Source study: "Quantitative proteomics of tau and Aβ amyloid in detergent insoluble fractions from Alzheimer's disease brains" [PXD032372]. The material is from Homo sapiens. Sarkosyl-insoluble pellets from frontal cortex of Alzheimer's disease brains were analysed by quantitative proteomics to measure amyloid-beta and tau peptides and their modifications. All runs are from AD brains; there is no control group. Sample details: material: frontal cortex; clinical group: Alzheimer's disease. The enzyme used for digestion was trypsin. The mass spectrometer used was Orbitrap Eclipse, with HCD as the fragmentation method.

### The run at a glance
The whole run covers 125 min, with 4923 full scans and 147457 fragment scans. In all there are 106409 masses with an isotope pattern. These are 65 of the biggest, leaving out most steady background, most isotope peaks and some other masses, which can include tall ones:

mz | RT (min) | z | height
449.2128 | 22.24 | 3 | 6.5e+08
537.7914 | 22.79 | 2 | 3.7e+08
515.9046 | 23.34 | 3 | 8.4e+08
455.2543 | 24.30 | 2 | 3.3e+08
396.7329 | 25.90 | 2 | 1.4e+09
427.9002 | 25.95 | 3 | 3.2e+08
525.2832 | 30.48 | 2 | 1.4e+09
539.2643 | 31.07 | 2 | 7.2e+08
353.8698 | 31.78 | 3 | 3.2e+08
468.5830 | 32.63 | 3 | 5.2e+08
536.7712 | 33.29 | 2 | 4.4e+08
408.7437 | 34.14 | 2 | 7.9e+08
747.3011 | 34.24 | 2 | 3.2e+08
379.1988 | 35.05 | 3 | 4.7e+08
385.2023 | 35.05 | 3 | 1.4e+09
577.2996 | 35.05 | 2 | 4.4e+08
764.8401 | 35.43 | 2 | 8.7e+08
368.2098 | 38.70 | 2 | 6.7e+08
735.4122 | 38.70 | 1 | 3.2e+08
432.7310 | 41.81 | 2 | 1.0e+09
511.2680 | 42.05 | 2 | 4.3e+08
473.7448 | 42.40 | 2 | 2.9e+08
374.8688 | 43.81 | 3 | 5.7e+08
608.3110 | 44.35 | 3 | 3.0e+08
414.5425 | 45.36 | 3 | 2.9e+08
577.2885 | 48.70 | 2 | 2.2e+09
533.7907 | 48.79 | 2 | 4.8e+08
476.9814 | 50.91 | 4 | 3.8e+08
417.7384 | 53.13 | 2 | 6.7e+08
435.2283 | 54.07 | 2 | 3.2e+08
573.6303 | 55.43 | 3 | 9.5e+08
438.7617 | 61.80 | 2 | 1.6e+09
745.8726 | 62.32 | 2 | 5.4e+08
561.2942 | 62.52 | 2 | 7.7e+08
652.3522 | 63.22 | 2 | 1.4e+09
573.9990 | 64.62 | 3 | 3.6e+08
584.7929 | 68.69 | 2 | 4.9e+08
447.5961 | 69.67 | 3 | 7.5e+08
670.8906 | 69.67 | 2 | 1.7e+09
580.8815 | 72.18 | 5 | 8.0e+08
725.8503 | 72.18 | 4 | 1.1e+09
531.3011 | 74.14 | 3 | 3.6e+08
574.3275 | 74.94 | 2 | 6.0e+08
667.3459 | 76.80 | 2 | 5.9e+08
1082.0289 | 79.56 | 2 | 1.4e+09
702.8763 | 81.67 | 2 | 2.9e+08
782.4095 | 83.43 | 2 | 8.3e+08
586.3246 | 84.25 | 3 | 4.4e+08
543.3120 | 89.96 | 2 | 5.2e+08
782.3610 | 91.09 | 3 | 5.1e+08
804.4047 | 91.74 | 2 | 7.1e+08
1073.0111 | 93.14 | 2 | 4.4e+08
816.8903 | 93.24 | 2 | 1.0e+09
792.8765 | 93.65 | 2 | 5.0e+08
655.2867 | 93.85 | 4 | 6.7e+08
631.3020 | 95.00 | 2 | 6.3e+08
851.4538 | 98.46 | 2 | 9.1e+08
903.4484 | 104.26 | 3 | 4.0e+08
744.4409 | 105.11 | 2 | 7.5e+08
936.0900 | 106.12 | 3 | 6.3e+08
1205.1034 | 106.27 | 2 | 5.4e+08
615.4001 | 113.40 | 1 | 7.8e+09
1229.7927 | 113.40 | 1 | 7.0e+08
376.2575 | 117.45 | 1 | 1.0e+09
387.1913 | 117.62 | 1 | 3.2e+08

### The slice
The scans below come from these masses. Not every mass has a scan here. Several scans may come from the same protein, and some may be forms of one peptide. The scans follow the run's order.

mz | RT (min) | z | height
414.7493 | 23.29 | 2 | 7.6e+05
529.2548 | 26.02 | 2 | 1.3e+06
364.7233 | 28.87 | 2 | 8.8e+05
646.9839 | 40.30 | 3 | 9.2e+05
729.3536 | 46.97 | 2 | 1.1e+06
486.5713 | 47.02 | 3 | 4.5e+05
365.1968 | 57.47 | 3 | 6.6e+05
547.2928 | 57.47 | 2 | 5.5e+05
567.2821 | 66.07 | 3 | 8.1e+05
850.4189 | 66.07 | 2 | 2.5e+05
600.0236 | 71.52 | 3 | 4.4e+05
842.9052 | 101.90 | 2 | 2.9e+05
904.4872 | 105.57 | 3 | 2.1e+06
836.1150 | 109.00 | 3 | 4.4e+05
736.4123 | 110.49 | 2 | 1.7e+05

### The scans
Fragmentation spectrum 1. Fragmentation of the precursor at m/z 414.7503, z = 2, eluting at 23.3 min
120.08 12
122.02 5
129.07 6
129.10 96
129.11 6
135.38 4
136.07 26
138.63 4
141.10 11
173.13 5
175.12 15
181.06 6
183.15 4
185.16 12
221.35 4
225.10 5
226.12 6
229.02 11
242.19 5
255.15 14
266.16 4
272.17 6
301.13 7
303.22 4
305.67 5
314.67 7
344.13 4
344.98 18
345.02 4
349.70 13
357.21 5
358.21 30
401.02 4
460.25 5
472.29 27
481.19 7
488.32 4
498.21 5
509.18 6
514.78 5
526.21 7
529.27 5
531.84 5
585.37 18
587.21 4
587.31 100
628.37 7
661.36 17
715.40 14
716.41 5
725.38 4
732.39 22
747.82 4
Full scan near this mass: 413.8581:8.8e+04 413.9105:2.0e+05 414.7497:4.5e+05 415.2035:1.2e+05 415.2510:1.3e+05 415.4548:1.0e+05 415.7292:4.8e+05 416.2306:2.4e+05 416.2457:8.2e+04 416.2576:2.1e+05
Interpreted peaks: y1 +R (175.12), y2 +P (272.17), y4 +SL (472.29), y5 +D (587.31), y6 +K (715.40), y6++ (358.21), b2 +LK (242.19), b3 +D (357.21), y2-NH3 (255.15), y6-NH3++ (349.70), immonium R (129.11)
Shortlist:
1. LKDSLPR (likely, 75%)

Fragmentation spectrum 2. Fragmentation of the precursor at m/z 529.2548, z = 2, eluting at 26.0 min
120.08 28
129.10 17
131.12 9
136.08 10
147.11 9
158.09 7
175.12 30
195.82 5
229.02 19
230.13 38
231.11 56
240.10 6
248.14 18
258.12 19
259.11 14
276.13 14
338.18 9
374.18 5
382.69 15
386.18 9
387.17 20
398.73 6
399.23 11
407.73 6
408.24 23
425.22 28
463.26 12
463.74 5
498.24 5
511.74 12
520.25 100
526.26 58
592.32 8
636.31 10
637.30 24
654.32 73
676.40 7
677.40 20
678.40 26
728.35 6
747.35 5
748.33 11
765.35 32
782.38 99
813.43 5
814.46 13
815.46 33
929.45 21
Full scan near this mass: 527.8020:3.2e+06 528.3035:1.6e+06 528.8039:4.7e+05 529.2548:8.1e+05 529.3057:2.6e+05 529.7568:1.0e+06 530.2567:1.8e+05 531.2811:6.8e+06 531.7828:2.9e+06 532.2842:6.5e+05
Interpreted peaks: y1 +R (175.12), y2 +Y (338.18), y3 +S (425.22), y4 +T (526.26), y5 +Q (654.32), y6 +Q (782.38), y7 +F (929.45), b2 +QF (276.13), y1-NH3 (158.09), y5-H2O (636.31), y5-NH3 (637.30), y6-NH3 (765.35), y6-H2O++ (382.69), b2-H2O (258.12), b2-NH3 (259.11), b3-H2O (386.18), b3-NH3 (387.17), a2 (248.14), precursor-H2O++ (520.25), immonium F (120.08), immonium Y (136.08)
Shortlist:
1. QFQQTSYR (confident, 99%)

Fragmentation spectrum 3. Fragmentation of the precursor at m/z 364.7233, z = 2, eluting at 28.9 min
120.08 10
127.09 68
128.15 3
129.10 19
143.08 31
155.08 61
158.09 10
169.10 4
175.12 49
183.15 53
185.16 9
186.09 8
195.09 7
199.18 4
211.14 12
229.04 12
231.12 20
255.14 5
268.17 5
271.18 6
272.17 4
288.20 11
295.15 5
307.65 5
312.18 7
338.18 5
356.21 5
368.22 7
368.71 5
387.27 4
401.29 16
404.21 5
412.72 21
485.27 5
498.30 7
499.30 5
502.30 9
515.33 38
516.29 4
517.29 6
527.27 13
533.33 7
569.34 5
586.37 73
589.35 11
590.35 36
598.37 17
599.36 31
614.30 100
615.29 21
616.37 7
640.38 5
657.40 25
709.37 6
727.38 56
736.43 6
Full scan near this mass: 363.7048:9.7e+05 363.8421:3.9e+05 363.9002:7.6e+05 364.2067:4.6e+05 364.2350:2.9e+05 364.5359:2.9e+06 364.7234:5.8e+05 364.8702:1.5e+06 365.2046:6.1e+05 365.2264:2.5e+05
Interpreted peaks: y1 +R (175.12), y2 +I (288.20), y3 +I (401.29), y4 +N (515.33), y5 +A (586.37), y6 +A (657.40), b2 +AA (143.08), y1-NH3 (158.09), y2-NH3 (271.18), y4-NH3 (498.30), y5-NH3 (569.34), y6-NH3 (640.38), precursor-NH3++ (356.21)
Shortlist:
1. AAANIIR (possible, 50%)
2. AAANILR (possible, 50%)
Looks chimeric with: GPLPLSSQHR [z=3] - b2 (155.08), b3 (268.17), y2 (312.18), y4 (527.27), y5 (614.30), y6 (727.38)

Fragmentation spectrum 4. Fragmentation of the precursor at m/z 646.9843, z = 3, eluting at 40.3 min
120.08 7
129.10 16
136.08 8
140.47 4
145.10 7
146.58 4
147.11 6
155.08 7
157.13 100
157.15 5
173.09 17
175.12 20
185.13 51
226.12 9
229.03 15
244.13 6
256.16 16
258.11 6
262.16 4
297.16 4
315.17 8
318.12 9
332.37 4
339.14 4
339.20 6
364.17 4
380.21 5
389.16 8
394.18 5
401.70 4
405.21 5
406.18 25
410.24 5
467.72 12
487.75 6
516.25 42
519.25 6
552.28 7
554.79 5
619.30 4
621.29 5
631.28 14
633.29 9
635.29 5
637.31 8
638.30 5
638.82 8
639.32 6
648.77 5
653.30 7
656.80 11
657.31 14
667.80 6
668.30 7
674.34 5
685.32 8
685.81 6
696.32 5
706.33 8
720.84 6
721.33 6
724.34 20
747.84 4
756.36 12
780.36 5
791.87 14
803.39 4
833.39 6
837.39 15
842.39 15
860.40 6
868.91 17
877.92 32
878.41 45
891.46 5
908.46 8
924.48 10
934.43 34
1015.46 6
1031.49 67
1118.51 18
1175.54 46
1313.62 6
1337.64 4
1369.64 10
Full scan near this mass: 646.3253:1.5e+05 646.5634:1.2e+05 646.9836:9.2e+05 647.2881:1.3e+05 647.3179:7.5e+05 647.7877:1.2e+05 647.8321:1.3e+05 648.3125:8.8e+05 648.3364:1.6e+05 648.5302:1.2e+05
Interpreted peaks: y1 +R (175.12), y3 +TE (405.21), y4 +N (519.25), y5 +N (633.29), y6 +F (780.36), y7 +G (837.39), y8 +P (934.43), y8++ (467.72), y9 +P (1031.49), y9++ (516.25), y10 +S (1118.51), y11 +G (1175.54), y12++ +H (656.80), y13 +G (1369.64), y13++ (685.32), y14++ +A (720.84), y15++ +A (756.36), y16++ +A (791.87), y17++ +T (842.39), y18++ +A (877.92), b2 +AI (185.13), b3 +A (256.16), b11 (908.46), y15-NH3++ (747.84), y17-H2O++ (833.39), y18-H2O++ (868.91), b4-H2O (339.20), b5-H2O (410.24), a2 (157.13), AT-CO internal (145.10), PG internal (155.08), AT internal (173.09), ATA-H2O internal (226.12), ATA internal (244.13), ATAA internal (315.17), GHGS internal (339.14), PGFNNT internal (631.28), immonium F (120.08)
Shortlist:
1. AIATAAAGHGSPPGFNNTER (confident, 99%)

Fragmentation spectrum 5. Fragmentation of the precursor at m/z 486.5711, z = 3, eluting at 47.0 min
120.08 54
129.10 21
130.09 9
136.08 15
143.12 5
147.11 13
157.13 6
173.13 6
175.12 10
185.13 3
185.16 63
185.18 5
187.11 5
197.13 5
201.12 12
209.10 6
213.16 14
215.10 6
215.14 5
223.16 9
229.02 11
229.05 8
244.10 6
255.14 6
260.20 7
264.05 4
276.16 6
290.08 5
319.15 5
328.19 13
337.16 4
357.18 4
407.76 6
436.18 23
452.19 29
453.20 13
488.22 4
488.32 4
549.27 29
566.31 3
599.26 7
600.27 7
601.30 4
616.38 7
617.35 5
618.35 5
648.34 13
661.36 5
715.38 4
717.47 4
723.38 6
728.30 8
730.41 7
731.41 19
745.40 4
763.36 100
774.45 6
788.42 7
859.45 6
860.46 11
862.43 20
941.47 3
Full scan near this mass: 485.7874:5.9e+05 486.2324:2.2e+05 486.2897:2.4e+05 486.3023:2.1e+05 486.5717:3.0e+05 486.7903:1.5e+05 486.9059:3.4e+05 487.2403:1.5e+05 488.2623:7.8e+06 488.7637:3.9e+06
Interpreted peaks: y1 +K (147.11), y2 +L (260.20), y6 (730.41), y7 +E (859.45), b2 +HA (209.10), b3 +Q (337.16), b4 +D (452.19), b5 +F (599.26), b6 +E (728.30), y1-H2O (129.10), y1-NH3 (130.09), b3-H2O (319.15), ELN internal (357.18), immonium F (120.08)
Shortlist:
1. HAQDFELNNELK (confident, 99%)

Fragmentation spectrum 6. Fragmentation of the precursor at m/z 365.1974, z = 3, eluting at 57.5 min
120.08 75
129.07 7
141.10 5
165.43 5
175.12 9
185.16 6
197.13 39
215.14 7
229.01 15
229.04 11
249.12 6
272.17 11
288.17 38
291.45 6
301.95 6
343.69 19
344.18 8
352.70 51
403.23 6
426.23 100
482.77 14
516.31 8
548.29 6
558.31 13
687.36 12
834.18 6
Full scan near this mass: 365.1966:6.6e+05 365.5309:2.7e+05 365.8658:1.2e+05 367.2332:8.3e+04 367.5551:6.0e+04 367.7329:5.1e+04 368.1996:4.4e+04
Interpreted peaks: y1 +R (175.12), y2 +P (272.17), y4++ +FR (288.17), y5++ +E (352.70), y6++ +F (426.23), y7++ +L (482.77), y4-NH3 (558.31), y5-NH3 (687.36), y5-H2O++ (343.69), y5-NH3++ (344.18), a2 (215.14), immonium F (120.08)
Shortlist:
1. ELFEFRPR (confident, 99%)

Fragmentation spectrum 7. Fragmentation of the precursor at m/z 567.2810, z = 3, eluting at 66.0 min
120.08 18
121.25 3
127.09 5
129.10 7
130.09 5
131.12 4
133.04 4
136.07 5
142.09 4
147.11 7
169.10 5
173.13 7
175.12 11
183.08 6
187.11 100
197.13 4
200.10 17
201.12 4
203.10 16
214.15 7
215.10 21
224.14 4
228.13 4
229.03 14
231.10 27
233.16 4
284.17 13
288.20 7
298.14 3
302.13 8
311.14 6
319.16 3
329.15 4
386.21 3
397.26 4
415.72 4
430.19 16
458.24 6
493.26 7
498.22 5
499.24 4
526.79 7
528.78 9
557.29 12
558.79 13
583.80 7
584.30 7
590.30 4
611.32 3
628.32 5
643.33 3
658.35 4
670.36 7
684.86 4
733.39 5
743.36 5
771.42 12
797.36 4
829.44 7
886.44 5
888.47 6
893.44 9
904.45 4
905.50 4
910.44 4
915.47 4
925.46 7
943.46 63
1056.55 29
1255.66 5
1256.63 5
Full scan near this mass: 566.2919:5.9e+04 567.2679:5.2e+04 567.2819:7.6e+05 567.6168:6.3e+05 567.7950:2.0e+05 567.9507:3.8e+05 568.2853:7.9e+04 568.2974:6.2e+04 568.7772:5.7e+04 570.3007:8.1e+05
Interpreted peaks: y1 +K (147.11), y2 +H (284.17), y3 +L (397.26), y4 +C[+57.0215] (557.29), y5 +L (670.36), y6 +T (771.42), y6++ (386.21), y7 +D (886.44), y8 +G (943.46), y9 +I (1056.55), y9++ (528.78), y11 +AQ (1255.66), y11++ (628.32), b2 +DV (215.10), y1-H2O (129.10), y1-NH3 (130.09), y8-H2O (925.46), y10-H2O++ (583.80), y10-NH3++ (584.30), b3-H2O (298.14), b5-H2O (498.22), b8-NH3 (797.36), a2 (187.11), VT-CO internal (173.13), AQ internal (200.10), VT internal (201.12), TE-CO internal (203.10), TE internal (231.10), TEA internal (302.13), EAQ-H2O internal (311.14), EAQ internal (329.15), TEAQ internal (430.19), immonium C(cam) (133.04)
Shortlist:
1. DVTEAQIGDTLC[+57.0215]LHK (confident, 99%)

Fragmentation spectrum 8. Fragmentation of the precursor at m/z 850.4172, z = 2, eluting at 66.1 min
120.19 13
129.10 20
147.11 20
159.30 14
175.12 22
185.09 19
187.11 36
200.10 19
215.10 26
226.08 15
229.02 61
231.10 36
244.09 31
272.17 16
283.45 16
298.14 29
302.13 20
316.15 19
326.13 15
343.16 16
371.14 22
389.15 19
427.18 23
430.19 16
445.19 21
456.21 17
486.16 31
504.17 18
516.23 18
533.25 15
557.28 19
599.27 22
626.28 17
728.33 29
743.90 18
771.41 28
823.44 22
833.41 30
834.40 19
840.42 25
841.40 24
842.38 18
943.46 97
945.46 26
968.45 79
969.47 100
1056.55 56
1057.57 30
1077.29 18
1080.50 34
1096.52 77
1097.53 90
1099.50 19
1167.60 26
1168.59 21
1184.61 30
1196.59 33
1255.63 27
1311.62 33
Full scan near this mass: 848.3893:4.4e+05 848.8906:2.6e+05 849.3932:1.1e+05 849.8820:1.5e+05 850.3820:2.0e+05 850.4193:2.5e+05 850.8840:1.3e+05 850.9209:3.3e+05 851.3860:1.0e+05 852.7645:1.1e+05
The same neutral mass as scan 7, at another charge and at about the same time. Shared peaks include that scan's b2, y1, y4, y6, y8 and y9.
Interpreted peaks: y1 +K (147.11), y4 +C[+57.0215]LH (557.28), y6 +TL (771.41), y8 +GD (943.46), y9 +I (1056.55), y10 +Q (1184.61), y11 +A (1255.63), b2 +DV (215.10), b3 +T (316.15), b4 +E (445.19), b5 +A (516.23), y1-H2O (129.10), y10-NH3 (1167.60), b3-H2O (298.14), b4-H2O (427.18), b6-H2O (626.28), a2 (187.11), precursor-H2O++ (841.40), TEA internal (302.13)
Shortlist:
1. DVTEAQIGDTLC[+57.0215]LHK (confident, 99%)

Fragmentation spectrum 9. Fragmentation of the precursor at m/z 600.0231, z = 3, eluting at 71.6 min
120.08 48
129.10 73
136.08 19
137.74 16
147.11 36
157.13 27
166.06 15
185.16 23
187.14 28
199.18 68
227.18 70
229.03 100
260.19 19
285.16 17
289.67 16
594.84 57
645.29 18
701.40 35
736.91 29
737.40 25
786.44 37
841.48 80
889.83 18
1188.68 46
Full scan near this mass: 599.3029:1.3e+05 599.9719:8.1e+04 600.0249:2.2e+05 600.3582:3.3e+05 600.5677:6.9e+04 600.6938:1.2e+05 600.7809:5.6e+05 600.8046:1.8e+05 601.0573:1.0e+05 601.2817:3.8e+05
Interpreted peaks: y1 +K (147.11), y8 (841.48), y11 +PLH (1188.68), y11++ (594.84), y14++ +GGV (701.40), y15++ +A (736.91), y16++ +V (786.44), b2 +LL (227.18), y1-H2O (129.10), a2 (199.18)
Shortlist:
1. LLVAGGVPLHPQSPLATK (probable, 90%)

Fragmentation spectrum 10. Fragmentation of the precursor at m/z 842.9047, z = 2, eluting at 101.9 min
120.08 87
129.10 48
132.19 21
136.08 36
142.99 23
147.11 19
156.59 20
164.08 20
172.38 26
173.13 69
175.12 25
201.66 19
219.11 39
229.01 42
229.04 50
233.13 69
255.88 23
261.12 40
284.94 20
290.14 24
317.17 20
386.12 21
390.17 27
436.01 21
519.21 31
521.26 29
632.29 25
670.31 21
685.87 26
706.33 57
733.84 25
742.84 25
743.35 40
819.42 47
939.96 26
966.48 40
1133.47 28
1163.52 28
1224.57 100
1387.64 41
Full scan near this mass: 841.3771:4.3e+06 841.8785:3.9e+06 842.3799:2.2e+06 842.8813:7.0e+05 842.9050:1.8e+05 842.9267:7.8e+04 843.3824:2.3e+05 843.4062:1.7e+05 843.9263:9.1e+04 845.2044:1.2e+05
Interpreted peaks: y1 +K (147.11), y4 +GWM (521.26), y6 +GQ (706.33), y7 +L (819.42), y8 +F (966.48), y10 +EE (1224.57), y11 +Y (1387.64), y12++ +P (742.84), y1-H2O (129.10), y2-NH3 (261.12), y5-NH3 (632.29), y12-H2O++ (733.84), a2 (173.13), PYE internal (390.17), PYEE internal (519.21), immonium F (120.08), immonium Y (136.08), y12++ isotope (743.35)
Shortlist:
1. SIPYEEFLGQGWMK (confident, 99%)

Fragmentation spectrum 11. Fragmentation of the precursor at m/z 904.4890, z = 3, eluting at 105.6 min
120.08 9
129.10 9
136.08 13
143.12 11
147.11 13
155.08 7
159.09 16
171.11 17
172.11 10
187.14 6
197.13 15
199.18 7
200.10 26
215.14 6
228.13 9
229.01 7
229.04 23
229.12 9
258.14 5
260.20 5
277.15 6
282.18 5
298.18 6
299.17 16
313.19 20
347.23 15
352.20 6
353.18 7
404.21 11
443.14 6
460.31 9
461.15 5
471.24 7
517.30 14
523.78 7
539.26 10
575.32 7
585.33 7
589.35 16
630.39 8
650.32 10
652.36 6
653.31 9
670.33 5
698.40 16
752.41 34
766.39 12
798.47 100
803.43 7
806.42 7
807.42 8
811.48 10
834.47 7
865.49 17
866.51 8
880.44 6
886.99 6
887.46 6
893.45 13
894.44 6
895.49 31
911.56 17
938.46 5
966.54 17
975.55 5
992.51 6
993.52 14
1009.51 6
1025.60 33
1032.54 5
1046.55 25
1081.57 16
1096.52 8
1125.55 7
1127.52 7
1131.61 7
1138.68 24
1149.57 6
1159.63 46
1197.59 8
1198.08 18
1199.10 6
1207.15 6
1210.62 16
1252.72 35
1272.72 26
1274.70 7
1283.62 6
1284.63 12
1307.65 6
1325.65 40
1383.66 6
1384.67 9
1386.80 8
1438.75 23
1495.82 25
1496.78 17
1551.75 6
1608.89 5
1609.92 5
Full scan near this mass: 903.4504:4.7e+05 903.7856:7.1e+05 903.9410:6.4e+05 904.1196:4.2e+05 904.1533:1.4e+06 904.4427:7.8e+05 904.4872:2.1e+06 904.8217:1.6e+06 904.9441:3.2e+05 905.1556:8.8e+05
Interpreted peaks: y1 +K (147.11), y2 +L (260.20), y3 +S (347.23), y4 +L (460.31), y5 +E (589.35), y6 +Y (752.41), y7 +L (865.49), y8 +T (966.54), y9 +D (1081.57), y10 +E (1210.62), y11 +D (1325.65), y12 +I (1438.75), b2 +VA (171.11), b3 +Q (299.17), b5 +YL (575.32), b7 +LD (803.43), b9 +KD (1046.55), b9++ (523.78), b10 +L (1159.63), b11 +I (1272.72), y1-H2O (129.10), y11-H2O (1307.65), a2 (143.12), DEDT internal (461.15), immonium Y (136.08)
Shortlist:
1. VAQYLLDKDLIIDEDTLYELSLK with an M+1 precursor (confident, 99%)

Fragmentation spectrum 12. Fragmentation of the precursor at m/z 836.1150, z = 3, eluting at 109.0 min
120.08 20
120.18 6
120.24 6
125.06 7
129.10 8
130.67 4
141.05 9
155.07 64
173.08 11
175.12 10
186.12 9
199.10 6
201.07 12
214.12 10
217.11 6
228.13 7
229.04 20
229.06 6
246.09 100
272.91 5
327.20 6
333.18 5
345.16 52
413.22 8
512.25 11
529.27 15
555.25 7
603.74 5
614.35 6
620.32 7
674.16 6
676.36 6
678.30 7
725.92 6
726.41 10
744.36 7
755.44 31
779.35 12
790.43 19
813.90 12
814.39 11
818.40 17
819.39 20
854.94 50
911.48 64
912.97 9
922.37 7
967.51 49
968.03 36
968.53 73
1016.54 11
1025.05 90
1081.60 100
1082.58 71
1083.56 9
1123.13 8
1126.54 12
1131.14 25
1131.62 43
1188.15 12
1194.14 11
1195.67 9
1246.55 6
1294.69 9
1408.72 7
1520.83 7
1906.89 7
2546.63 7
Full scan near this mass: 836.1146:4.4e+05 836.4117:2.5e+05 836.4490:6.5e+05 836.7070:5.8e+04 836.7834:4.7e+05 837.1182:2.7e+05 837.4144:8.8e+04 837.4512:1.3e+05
Interpreted peaks: y1 +R (175.12), y4 +PQE (529.27), y6 +LL (755.44), y8 +PD (967.51), y11++ +LRD (676.36), y13++ +EV (790.43), y14++ +E (854.94), y15++ +L (911.48), y16++ +L (968.03), y17++ +N (1025.05), y18++ +L (1081.60), y19++ +V (1131.14), y20++ +N (1188.15), b2 +MN (246.09), b3 +V (345.16), y4-NH3 (512.25), y17-NH3++ (1016.54), b2-NH3 (229.06), b5-NH3 (555.25), NV-CO internal (186.12), NV internal (214.12), LN internal (228.13), NVL internal (327.20), y16++ isotope (968.53)
Shortlist:
1. MNVLNLLEEVLRDPDLLPQER (confident, 99%)

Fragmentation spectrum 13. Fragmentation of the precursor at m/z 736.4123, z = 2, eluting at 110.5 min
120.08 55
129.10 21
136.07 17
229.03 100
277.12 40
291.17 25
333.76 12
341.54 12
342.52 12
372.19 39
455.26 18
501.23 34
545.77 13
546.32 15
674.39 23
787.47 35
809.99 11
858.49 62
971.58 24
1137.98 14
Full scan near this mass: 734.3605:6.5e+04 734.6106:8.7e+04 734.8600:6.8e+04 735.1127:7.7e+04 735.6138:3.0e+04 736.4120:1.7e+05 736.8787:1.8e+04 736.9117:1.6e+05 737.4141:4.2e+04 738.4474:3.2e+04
Interpreted peaks: y3 +GSK (291.17), y6 +AAI (546.32), y7 +Q (674.39), y8 +I (787.47), y9 +A (858.49), y10 +I (971.58), b3 +[-17.0265]-QLF (372.19), b4 +E (501.23), y1-H2O (129.10), FE internal (277.12), immonium F (120.08)
Shortlist:
1. [-17.0265]-QLFEIAIQAAIGSK (confident, 99%)

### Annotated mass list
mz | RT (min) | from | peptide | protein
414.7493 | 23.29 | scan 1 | LKDSLPR (uncertain) | GUF1, if the peptide is right
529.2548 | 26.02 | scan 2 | QFQQTSYR | RASGRF2
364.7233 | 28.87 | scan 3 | AAANIIR (I or L uncertain) | RASGRF2 (or a close relative)
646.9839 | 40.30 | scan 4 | AIATAAAGHGSPPGFNNTER | RASGRF2
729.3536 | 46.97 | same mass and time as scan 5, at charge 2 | HAQDFELNNELK | RASGRF2
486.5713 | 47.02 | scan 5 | HAQDFELNNELK | RASGRF2
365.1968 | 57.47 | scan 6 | ELFEFRPR | IRS2
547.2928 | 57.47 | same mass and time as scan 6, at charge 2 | ELFEFRPR | IRS2
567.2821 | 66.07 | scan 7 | DVTEAQIGDTLC[+57.0215]LHK | GUF1
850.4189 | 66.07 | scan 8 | DVTEAQIGDTLC[+57.0215]LHK | GUF1
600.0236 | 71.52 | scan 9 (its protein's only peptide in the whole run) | LLVAGGVPLHPQSPLATK | HDAC9 (rests on one peptide)
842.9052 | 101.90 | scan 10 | SIPYEEFLGQGWMK | RASGRF2
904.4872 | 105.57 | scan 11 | VAQYLLDKDLIIDEDTLYELSLK with an M+1 precursor | RASGRF2
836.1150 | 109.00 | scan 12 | MNVLNLLEEVLRDPDLLPQER | RASGRF2
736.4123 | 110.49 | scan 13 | [-17.0265]-QLFEIAIQAAIGSK | GUF1

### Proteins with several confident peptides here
- Scans 2, 3, 4, 5, 10, 11 and 12: 7 peptides of Ras-specific guanine nucleotide-releasing factor 2 (RASGRF2, O14827). These scans cover residues 883-902, 929-961, 963-969, 1020-1033, 1194-1201 and 1208-1230 of its 1237 residues. 1 of the peptides could also come from a close relative.
- Scans 7, 8 and 13: 2 peptides of Translation factor GUF1, mitochondrial (GUF1, Q8N442). These scans cover residues 327-341 and 593-606 of its 669 residues. Scan 1 may belong here too.